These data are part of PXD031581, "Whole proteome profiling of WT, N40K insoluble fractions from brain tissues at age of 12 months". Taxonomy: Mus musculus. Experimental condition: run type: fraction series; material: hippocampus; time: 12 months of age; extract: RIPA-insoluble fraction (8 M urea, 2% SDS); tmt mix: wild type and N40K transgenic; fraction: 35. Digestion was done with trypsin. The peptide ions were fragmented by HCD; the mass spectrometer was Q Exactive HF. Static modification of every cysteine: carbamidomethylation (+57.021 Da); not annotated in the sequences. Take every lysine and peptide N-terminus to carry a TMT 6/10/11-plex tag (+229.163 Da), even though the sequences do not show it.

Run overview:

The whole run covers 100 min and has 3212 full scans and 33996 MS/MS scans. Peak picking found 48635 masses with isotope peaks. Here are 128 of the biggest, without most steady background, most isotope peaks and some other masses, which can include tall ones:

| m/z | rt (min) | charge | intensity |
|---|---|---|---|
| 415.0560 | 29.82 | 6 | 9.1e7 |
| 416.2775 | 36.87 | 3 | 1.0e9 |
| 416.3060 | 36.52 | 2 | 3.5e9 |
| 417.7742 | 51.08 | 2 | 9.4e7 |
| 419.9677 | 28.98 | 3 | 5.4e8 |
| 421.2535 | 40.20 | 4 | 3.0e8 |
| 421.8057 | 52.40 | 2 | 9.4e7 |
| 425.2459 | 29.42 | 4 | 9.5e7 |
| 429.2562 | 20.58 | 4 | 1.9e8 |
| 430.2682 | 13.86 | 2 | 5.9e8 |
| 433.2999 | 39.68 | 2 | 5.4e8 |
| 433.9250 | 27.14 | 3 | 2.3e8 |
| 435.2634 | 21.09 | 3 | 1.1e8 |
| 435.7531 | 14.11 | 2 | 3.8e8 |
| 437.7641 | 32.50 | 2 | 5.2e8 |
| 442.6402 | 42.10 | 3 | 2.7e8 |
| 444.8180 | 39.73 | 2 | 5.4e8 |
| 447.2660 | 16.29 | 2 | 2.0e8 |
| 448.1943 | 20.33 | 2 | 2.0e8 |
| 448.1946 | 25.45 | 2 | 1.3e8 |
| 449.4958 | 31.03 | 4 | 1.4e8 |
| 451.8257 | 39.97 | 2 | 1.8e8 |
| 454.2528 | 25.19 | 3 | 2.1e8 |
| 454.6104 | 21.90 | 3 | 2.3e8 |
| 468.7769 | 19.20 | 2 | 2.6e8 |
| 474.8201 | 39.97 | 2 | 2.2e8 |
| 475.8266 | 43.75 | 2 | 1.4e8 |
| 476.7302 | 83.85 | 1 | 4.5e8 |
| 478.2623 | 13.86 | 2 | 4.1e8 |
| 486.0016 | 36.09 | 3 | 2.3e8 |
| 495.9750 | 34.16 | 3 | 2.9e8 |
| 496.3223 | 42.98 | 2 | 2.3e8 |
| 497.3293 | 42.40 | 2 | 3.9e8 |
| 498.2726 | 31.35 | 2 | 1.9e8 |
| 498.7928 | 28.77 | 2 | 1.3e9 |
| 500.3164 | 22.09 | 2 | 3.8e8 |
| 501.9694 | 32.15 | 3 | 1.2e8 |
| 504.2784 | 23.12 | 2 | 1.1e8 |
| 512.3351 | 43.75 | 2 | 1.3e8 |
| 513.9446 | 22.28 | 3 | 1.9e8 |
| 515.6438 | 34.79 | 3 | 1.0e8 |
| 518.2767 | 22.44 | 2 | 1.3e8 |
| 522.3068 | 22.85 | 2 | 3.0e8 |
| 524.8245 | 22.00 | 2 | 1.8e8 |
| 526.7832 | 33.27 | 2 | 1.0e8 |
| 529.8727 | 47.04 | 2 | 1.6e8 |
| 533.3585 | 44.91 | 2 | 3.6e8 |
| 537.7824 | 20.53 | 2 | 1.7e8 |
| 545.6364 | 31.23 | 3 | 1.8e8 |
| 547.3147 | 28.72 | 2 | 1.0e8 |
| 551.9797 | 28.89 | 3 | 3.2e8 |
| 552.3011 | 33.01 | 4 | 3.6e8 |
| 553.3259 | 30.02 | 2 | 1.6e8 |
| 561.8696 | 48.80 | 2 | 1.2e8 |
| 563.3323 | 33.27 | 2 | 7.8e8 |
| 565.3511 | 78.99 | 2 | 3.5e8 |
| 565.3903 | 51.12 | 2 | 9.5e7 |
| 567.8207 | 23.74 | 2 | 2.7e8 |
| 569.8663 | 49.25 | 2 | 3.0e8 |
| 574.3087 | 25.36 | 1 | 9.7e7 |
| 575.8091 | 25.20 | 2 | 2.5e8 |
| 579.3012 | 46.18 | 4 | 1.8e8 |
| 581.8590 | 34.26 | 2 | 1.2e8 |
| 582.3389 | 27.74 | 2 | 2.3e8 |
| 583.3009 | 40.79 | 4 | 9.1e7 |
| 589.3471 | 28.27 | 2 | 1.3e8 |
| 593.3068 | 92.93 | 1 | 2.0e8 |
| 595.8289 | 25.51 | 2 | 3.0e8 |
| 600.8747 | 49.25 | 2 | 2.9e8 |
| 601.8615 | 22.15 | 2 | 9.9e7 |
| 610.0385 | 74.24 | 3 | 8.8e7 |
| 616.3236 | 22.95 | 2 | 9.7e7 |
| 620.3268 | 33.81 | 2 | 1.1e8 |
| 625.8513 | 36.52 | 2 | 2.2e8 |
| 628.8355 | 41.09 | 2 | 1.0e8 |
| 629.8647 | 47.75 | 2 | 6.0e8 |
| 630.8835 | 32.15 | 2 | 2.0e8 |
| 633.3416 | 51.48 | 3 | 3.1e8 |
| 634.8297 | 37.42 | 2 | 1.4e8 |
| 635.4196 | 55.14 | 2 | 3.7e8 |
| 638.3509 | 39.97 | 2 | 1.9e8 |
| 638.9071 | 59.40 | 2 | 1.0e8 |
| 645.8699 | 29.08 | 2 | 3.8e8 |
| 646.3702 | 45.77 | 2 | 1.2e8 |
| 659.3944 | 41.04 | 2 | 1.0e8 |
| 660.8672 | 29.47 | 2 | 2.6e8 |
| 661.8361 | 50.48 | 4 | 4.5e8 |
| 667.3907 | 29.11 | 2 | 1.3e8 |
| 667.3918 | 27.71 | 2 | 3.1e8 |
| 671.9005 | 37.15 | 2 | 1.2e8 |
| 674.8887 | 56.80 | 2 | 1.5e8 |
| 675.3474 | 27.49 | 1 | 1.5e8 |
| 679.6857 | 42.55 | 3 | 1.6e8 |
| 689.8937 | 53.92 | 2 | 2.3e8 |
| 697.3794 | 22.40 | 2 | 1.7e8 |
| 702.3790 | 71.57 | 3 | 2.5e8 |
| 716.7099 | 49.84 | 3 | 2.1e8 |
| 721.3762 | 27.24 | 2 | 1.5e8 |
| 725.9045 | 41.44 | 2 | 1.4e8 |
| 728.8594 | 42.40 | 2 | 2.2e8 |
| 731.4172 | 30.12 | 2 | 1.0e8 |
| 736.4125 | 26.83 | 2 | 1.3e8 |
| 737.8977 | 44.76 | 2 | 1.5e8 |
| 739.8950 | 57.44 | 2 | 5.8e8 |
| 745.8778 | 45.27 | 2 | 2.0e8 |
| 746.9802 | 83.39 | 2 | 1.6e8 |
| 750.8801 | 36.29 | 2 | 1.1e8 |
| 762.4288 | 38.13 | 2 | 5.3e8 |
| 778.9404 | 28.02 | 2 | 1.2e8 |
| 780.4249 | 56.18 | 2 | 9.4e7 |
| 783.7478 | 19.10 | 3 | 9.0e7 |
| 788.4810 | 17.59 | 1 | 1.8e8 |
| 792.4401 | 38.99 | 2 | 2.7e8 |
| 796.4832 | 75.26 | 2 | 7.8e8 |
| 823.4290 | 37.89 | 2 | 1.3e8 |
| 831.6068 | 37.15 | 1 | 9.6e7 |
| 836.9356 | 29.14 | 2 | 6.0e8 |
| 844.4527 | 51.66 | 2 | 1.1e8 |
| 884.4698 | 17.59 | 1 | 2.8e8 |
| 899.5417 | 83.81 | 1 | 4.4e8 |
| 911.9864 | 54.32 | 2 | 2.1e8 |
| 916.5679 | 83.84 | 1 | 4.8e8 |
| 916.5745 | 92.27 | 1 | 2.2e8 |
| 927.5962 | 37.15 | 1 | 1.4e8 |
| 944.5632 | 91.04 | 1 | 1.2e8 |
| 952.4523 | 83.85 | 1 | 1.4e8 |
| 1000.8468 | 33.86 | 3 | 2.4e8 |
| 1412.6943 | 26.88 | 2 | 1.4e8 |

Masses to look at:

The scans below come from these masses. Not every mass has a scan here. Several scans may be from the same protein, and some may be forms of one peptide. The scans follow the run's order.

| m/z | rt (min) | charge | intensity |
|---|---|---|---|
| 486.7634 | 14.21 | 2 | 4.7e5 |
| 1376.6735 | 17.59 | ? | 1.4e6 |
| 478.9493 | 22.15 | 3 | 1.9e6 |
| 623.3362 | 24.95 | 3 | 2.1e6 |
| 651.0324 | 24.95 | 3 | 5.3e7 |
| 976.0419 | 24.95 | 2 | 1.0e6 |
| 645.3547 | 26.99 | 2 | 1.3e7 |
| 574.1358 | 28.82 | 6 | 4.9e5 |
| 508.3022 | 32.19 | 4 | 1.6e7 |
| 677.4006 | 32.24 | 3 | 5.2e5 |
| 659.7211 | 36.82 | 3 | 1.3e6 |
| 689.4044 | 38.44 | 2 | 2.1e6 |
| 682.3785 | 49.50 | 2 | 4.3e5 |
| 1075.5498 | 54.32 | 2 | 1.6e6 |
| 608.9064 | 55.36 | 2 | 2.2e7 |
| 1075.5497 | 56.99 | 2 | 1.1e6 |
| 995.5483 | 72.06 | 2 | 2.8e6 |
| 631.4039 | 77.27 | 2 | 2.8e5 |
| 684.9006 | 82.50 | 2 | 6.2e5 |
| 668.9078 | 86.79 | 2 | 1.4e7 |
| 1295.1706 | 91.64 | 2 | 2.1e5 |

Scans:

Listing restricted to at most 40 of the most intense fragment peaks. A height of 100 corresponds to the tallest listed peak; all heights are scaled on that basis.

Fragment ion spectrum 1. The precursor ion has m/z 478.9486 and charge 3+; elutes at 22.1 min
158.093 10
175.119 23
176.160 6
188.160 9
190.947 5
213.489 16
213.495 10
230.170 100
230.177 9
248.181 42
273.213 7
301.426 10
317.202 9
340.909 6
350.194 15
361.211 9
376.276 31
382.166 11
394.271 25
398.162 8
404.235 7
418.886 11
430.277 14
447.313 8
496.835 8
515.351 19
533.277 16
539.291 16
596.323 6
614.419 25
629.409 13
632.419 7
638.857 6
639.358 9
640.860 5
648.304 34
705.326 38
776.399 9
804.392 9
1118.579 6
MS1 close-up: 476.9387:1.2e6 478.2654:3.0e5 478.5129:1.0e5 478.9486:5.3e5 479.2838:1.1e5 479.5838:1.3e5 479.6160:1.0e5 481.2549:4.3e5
Interpreted peaks: tag ion (230.170), b1 (317.202), y1 (376.276), y5^2+ (394.271), b2 (404.235), y2-NH3 (515.351), b3 (533.277), y3-NH3 (614.419), b4 (648.304), b5 (705.326), a6 (776.399), b6 (804.392)
Possible identities: {"SSEDGVVRK": "99%"}
Protein: E3 ubiquitin-protein ligase Praja-2 (Pja2, Q80U04)

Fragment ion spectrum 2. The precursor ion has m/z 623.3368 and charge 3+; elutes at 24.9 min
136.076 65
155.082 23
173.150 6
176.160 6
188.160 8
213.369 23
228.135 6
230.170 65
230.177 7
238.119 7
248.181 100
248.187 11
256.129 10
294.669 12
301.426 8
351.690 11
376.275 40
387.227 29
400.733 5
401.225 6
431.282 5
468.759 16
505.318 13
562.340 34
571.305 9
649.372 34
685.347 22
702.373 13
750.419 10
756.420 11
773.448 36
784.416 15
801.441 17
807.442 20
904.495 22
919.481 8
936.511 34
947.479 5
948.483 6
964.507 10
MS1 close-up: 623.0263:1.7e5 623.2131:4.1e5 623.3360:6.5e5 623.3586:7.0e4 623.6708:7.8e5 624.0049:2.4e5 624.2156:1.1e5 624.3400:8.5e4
Interpreted peaks: Y immonium (136.076), internal-PG (155.082), tag ion (230.170), internal-PGT-H2O (238.119), internal-PGT (256.129), b3^2+ (294.669), b5^2+ (351.690), y1 (376.275), b6^2+ (401.225), y2 (505.318), y3 (562.340), b3-NH3 (571.305), y4 (649.372), b5-NH3 (685.347), b5 (702.373), y5 (750.419), a6 (773.448), b6-NH3 (784.416), b6 (801.441), y6 (807.442), y7 (904.495), a7 (936.511), b7-NH3 (947.479), b7-NH3 isotope (948.483), b7 (964.507)
Possible identities: {"SRN[Deamidated]GGVYPGTSGEK": "98%"}
Protein: Isoform 12 of Potassium voltage-gated channel subfamily KQT member 2 (Kcnq2, Q9Z351-12) (or a close relative)

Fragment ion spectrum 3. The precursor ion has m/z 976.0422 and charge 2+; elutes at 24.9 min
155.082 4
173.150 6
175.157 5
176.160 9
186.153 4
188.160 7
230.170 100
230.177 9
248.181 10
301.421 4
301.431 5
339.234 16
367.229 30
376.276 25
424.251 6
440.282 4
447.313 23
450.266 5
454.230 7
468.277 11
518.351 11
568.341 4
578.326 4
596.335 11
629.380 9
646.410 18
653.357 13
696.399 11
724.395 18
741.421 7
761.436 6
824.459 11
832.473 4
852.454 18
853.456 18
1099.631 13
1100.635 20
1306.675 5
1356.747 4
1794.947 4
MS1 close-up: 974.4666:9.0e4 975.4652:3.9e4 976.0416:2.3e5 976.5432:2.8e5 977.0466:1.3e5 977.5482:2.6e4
Interpreted peaks: internal-PG (155.082), tag ion (230.170), a1 (339.234), b1 (367.229), y1 (376.276), a2 (440.282), y2 (447.313), b2-H2O (450.266), internal-PGLAD (454.230), b2 (468.277), y3 (518.351), a3 (568.341), b3-H2O (578.326), b3 (596.335), y4-NH3 (629.380), y4 (646.410), b4 (653.357), a5 (696.399), b5 (724.395), y5 (761.436), a6 (824.459), y6 (832.473), b6 (852.454), b6 isotope (853.456), y9 (1099.631)
Possible identities: {"HTQGAQPGLADQAAK": "99%"}
Protein: SRC kinase signaling inhibitor 1 (Srcin1, Q9QWI6)

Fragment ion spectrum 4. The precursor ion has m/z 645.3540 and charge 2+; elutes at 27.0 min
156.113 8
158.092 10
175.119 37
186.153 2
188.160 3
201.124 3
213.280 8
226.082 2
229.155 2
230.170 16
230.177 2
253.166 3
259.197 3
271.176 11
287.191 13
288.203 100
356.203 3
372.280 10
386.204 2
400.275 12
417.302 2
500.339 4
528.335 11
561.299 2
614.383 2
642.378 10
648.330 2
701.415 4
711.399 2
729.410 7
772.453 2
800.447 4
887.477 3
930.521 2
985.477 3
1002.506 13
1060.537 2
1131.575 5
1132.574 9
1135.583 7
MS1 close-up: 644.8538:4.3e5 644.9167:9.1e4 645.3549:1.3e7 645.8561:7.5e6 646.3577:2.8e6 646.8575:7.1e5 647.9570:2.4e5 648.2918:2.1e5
Interpreted peaks: y1-NH3 (158.092), y1 (175.119), tag ion (230.170), a1 (259.197), y2-NH3 (271.176), b1 (287.191), y2 (288.203), a2 (372.280), y3-NH3 (386.204), b2 (400.275), a3 (500.339), b3 (528.335), y5 (561.299), a4 (614.383), b4 (642.378), y6 (648.330), a5 (701.415), b5-H2O (711.399), b5 (729.410), a6 (772.453), b6 (800.447), b7 (887.477), b8-NH3 (985.477), b8 (1002.506)
Possible identities: {"GLQNSASDLR": "99%"}
Protein: SRC kinase signaling inhibitor 1 (Srcin1, Q9QWI6)

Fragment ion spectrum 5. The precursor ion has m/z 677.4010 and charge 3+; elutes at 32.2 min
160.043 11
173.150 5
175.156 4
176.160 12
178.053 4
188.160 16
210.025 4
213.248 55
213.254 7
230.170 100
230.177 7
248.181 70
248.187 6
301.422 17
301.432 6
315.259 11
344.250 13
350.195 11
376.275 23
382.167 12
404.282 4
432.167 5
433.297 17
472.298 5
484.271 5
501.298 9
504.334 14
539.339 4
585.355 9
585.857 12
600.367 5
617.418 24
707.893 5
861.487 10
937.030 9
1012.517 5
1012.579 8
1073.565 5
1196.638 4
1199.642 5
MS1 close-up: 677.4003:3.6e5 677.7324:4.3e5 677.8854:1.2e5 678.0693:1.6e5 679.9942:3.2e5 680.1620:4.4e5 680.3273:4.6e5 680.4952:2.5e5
Interpreted peaks: tag ion (230.170), y1 (376.275), y2 (433.297), b2-NH3 (484.271), b2 (501.298), y3 (504.334), b6^2+ (585.355), b6^2+ isotope (585.857), b3 (600.367), y4 (617.418), y6 (861.487), y8 (1073.565)
Possible identities: {"RDVKPDEDLAGK": "99%"}
Protein: SRC kinase signaling inhibitor 1 (Srcin1, Q9QWI6)

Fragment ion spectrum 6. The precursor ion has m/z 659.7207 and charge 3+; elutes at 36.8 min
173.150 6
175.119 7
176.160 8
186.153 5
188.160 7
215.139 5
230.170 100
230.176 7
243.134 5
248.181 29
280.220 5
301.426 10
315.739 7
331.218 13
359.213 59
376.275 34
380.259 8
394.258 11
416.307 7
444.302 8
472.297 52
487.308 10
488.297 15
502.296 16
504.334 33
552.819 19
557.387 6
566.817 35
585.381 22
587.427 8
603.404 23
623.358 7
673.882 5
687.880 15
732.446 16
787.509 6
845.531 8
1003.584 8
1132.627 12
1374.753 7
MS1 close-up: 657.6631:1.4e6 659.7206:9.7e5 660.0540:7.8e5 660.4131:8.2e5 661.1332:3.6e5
Interpreted peaks: tag ion (230.170), y1 (376.275), b3^2+ (394.258), y2-NH3 (487.308), b5^2+ (502.296), y2 (504.334), b6^2+ (566.817), b1 (587.427), y3 (603.404), b7^2+ (623.358), b8^2+ (687.880), y4 (732.446), b3 (787.509), y5 (845.531), b5 (1003.584), b6 (1132.627), b8 (1374.753)
Possible identities: {"KAESEELEVQK": "99%"}
Protein: SRC kinase signaling inhibitor 1 (Srcin1, Q9QWI6)

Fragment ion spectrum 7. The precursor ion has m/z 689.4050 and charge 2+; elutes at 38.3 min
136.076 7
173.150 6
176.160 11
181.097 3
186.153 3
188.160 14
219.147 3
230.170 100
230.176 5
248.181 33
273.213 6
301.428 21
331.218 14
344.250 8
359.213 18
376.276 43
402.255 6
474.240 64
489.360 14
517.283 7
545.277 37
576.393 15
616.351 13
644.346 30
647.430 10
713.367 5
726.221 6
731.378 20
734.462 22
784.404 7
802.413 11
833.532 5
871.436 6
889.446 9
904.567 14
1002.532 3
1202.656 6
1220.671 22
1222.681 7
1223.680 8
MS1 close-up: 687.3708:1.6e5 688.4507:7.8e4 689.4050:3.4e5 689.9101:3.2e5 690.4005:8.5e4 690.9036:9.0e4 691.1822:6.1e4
Interpreted peaks: tag ion (230.170), a1 (331.218), b1 (359.213), y1 (376.276), b2 (474.240), y2 (489.360), a3 (517.283), b3 (545.277), y3 (576.393), a4 (616.351), b4 (644.346), y4 (647.430), b5-H2O (713.367), b5 (731.378), y5 (734.462), b6-H2O (784.404), b6 (802.413), y6 (833.532), b7-H2O (871.436), b7 (889.446), y7 (904.567), b8 (1002.532)
Possible identities: {"EDAVSASLK": "99%"}
Protein: Lumican (Lum, P51885)

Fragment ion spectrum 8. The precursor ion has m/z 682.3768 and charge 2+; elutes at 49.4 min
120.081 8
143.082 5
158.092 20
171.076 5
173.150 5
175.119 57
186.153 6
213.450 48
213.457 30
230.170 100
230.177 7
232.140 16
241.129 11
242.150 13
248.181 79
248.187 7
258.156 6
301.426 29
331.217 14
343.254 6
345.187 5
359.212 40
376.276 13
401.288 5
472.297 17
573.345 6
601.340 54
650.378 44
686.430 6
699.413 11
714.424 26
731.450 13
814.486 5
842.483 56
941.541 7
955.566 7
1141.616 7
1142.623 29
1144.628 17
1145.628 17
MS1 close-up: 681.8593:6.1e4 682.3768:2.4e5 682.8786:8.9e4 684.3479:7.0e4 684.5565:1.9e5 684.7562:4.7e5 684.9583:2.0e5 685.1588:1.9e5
Interpreted peaks: y1-NH3 (158.092), y1 (175.119), tag ion (230.170), y2-CH4SO (258.156), a1 (331.217), y3-CH4SO (345.187), b1 (359.212), b2 (472.297), a3 (573.345), b3 (601.340), precursor-CH4SO^2+ (650.378), a4 (686.430), y6-CH4SO (699.413), b4 (714.424), a5 (814.486), b5 (842.483), y8-CH4SO (941.541), b6 (955.566)
Possible identities: {"ELELQISM[Oxidation]R": "99%"}
Protein: Protein RUFY3 (Rufy3, Q9D394)

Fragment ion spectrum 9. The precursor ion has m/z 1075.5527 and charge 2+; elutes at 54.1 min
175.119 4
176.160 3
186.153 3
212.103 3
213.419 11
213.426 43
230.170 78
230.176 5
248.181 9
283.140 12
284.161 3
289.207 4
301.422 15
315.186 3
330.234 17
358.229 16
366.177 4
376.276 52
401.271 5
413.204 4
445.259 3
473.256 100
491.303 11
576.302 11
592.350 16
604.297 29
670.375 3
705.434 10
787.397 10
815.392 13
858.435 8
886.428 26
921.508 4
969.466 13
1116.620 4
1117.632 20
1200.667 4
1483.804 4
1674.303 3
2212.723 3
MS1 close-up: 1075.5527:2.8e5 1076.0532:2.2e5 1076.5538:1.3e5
Interpreted peaks: internal-PN (212.103), tag ion (230.170), internal-PNA (283.140), internal-PVS (284.161), a1 (330.234), b1 (358.229), y1 (376.276), internal-PVSE (413.204), a2 (445.259), b2 (473.256), y2 (491.303), a3 (576.302), y3 (592.350), b3 (604.297), y4 (705.434), a5 (787.397), b5 (815.392), a6 (858.435), b6 (886.428), y6 (921.508), b7-CH4SO (969.466), y8 (1117.632), y9-CH4SO (1200.667)
Possible identities: {"QDMPNAM[Oxidation]PVSELTDK": "99%"}
Protein: ADP-ribosylation factor 5 (Arf5, P84084)

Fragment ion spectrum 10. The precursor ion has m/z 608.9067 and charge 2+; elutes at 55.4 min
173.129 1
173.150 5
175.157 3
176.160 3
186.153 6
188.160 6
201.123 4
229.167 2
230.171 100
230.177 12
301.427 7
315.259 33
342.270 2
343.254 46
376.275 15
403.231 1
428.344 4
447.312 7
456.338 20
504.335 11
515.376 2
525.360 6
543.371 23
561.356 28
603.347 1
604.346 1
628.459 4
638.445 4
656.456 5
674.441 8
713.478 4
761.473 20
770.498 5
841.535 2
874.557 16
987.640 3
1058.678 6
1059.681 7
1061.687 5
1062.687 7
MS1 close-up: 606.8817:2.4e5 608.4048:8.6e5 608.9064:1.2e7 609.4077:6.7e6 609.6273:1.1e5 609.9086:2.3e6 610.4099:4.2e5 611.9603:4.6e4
Interpreted peaks: internal-IS-CO (173.129), internal-IS (201.123), tag ion (230.171), a1 (315.259), b1 (343.254), y1 (376.275), a2 (428.344), y2 (447.312), b2 (456.338), y3 (504.335), a3 (515.376), b3-H2O (525.360), b3 (543.371), y4 (561.356), a4 (628.459), b4-H2O (638.445), b4 (656.456), y5 (674.441), b5 (713.478), y6 (761.473), b6 (770.498), b7 (841.535), y7 (874.557)
Possible identities: {"IISIGGAK": "99%"}
Protein: Homer protein homolog 3 (Homer3, Q99JP6)

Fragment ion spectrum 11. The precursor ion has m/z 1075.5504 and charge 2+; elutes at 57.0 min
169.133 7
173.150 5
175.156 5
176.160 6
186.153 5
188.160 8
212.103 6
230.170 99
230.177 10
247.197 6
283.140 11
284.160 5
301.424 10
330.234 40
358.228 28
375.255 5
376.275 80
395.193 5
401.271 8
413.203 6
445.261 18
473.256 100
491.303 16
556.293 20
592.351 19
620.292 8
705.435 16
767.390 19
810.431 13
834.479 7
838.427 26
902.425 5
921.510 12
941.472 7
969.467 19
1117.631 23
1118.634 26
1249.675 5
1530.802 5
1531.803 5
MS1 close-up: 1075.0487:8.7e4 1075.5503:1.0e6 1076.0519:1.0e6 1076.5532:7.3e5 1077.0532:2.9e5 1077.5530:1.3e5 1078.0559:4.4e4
The same precursor as scan 9, but 3 min later. A modification may sit on another residue here, which would move the fragments between the two sites. Recurring here: that scan's b1, b2, y1, y2, y3, y4, y6 and y8.
Interpreted peaks: internal-PN (212.103), tag ion (230.170), internal-PNA (283.140), internal-PVS (284.160), a1 (330.234), b1 (358.228), y1 (376.275), internal-PVSE (413.203), a2 (445.261), b2 (473.256), y2 (491.303), b3-CH4SO (556.293), y3 (592.351), b3 (620.292), y4 (705.435), b5-CH4SO (767.390), y5 (834.479), b6-CH4SO (838.427), b6 (902.425), y6 (921.510), b7-CH4SO (969.467), y8 (1117.631), y8 isotope (1118.634), y12 (1530.802), y12 isotope (1531.803)
Possible identities: {"QDM[Oxidation]PNAMPVSELTDK": "99%"}
Protein: ADP-ribosylation factor 5 (Arf5, P84084)

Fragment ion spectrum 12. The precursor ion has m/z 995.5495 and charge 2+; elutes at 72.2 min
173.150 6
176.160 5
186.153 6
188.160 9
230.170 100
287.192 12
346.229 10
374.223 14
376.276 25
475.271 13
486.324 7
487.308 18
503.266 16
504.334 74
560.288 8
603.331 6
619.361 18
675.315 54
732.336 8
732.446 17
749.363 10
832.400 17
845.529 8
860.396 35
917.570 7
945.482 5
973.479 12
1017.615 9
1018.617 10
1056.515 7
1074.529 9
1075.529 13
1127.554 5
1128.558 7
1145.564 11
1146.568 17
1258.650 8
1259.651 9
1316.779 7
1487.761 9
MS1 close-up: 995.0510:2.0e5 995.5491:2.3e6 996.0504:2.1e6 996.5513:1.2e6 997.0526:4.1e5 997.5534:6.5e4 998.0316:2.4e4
Interpreted peaks: tag ion (230.170), b1 (287.192), a2 (346.229), b2 (374.223), y1 (376.276), a3 (475.271), y2-H2O (486.324), y2-NH3 (487.308), b3 (503.266), y2 (504.334), b4 (560.288), y3 (619.361), b5 (675.315), b6 (732.336), y4 (732.446), a7 (832.400), y5 (845.529), b7 (860.396), a8 (945.482), b8 (973.479), y7 (1017.615), y7 isotope (1018.617), b9-H2O (1056.515), b9 (1074.529), b10-H2O (1127.554), b10 (1145.564), b11 (1258.650), b11 isotope (1259.651)
Possible identities: {"GSEGDGQITAILDQK": "99%"}
Protein: Protein RUFY3 (Rufy3, Q9D394)

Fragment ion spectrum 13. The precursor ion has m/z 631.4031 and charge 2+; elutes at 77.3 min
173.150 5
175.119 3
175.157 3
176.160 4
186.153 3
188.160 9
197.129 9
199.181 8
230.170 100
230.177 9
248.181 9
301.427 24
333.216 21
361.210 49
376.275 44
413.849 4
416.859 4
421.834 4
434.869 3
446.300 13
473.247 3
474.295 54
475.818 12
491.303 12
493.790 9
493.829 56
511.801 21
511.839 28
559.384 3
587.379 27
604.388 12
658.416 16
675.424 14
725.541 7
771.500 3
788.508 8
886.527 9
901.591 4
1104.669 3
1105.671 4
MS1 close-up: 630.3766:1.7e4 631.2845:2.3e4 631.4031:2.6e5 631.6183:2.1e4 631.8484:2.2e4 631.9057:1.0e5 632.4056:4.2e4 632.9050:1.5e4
Interpreted peaks: tag ion (230.170), a1 (333.216), b1 (361.210), y1 (376.275), a2 (446.300), b2 (474.295), y2 (491.303), a3 (559.384), b3 (587.379), y3 (604.388), b4 (658.416), y4 (675.424), b5 (771.500), y5 (788.508), b6 (886.527), y6 (901.591)
Possible identities: {"MLIALDK": "99%"}
Protein: Krev interaction trapped protein 1 (Krit1, Q6S5J6)

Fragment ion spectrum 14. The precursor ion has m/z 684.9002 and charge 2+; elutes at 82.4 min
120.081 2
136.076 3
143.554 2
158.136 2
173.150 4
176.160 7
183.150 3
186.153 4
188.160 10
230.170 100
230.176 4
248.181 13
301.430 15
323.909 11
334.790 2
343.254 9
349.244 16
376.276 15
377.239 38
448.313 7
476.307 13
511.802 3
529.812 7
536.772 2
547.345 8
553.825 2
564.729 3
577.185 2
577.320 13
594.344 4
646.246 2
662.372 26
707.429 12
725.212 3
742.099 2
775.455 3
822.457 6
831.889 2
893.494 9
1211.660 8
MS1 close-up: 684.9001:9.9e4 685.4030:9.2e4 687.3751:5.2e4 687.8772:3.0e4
Interpreted peaks: F immonium (120.081), tag ion (230.170), a1 (349.244), y1 (376.276), b1 (377.239), a2 (448.313), b2 (476.307), b3 (547.345), y2-NH3 (577.320), y2 (594.344), b4 (662.372), y3 (707.429), b5 (775.455), y4 (822.457), y5 (893.494)
Possible identities: {"FVADLW[Dioxidation]K": "90%"}
Protein: Myosin-11 (Myh11, O08638)

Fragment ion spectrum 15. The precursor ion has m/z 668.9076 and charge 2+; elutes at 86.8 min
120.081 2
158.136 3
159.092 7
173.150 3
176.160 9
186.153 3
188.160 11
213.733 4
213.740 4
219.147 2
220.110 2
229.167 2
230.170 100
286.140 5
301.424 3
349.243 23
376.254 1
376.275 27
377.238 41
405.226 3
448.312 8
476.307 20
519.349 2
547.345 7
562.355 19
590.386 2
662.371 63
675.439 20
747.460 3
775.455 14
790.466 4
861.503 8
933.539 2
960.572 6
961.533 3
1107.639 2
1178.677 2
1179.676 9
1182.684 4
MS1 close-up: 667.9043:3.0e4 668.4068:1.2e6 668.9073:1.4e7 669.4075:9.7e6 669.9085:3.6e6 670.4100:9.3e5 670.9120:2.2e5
Against scan 14, this peptide measures about 31.99 Da lighter. Shared peaks include scan 14's b1, b2, b3, b4, b5 and y1. Moved by the same mass: that scan's y2 to 562.355, y3 to 675.439, y4 to 790.466, y5 to 861.503.
Interpreted peaks: F immonium (120.081), W immonium (159.092), tag ion (230.170), internal-VAD (286.140), a1 (349.243), y1 (376.275), b1 (377.238), a2 (448.312), b2 (476.307), a3 (519.349), b3 (547.345), y2 (562.355), b4 (662.371), y3 (675.439), a5 (747.460), b5 (775.455), y4 (790.466), y5 (861.503), a6 (933.539), y6 (960.572), b6 (961.533)
Possible identities: {"FVADLWK": "99%"}
Protein: Myosin-11 (Myh11, O08638)

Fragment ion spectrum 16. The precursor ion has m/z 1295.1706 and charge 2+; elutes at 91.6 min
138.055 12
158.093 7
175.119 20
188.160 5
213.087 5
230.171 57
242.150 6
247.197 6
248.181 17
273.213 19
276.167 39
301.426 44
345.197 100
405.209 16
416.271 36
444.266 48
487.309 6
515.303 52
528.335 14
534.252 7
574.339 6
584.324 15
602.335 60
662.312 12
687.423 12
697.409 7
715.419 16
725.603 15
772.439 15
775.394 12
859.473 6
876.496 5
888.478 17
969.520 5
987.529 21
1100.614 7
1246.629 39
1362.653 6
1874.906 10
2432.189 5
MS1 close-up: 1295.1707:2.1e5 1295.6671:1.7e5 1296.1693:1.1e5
Interpreted peaks: y1-NH3 (158.093), y1 (175.119), tag ion (230.171), internal-QL (242.150), y2 (276.167), b1 (345.197), y3 (405.209), a2 (416.271), b2 (444.266), a3 (487.309), b3 (515.303), y4 (534.252), a4 (574.339), b4-H2O (584.324), b4 (602.335), y5 (662.312), a5 (687.423), b5-H2O (697.409), b5 (715.419), b6 (772.439), y6 (775.394), b7 (859.473), y7 (888.478), b8-H2O (969.520), b8 (987.529), b9 (1100.614), y10 (1246.629), y16 (1874.906)
Possible identities: {"DVASLGSQLQDTQELLQEETR": "99%"}
Protein: Myosin-11 (Myh11, O08638)

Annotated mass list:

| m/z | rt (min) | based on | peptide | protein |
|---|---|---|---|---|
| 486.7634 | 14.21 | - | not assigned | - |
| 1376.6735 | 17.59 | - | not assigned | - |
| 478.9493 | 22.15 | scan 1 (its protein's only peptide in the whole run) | SSEDGVVRK | Pja2 (rests on one peptide) |
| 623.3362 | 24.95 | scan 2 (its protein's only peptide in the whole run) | SRN[Deamidated]GGVYPGTSGEK | Kcnq2 (or a close relative) (rests on one peptide) |
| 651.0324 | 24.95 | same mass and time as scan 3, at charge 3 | HTQGAQPGLADQAAK | Srcin1 |
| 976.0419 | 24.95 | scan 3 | HTQGAQPGLADQAAK | Srcin1 |
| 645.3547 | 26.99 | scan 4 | GLQNSASDLR | Srcin1 |
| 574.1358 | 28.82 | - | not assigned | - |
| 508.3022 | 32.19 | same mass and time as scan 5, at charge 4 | RDVKPDEDLAGK | Srcin1 |
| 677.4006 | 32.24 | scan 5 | RDVKPDEDLAGK | Srcin1 |
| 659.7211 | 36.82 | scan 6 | KAESEELEVQK | Srcin1 |
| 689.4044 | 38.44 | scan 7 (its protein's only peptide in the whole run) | EDAVSASLK | Lum (rests on one peptide) |
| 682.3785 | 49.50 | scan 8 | ELELQISM[Oxidation]R | Rufy3 |
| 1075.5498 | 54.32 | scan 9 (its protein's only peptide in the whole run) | QDMPNAM[Oxidation]PVSELTDK | Arf5 (rests on one peptide) |
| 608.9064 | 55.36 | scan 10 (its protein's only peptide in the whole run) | IISIGGAK | Homer3 (rests on one peptide) |
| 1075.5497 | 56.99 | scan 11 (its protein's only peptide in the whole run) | QDM[Oxidation]PNAMPVSELTDK | Arf5 (rests on one peptide) |
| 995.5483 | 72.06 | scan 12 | GSEGDGQITAILDQK | Rufy3 |
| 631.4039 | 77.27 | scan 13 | MLIALDK | Krit1 |
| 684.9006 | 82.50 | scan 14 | FVADLW[Dioxidation]K | Myh11 |
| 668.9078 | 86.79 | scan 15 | FVADLWK | Myh11 |
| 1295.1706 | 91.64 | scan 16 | DVASLGSQLQDTQELLQEETR | Myh11 |

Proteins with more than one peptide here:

- Scans 3, 4, 5 and 6: 4 peptides of SRC kinase signaling inhibitor 1 (Srcin1, Q9QWI6). These scans cover residues 189-203, 440-451, 723-732 and 1107-1117 of its 1250 residues.
- Scans 8 and 12: 2 peptides of Protein RUFY3 (Rufy3, Q9D394). These scans cover residues 250-264 and 362-370 of its 469 residues.
- Scans 14, 15 and 16: 2 peptides of Myosin-11 (Myh11, O08638). These scans cover residues 614-620 and 1309-1329 of its 1972 residues.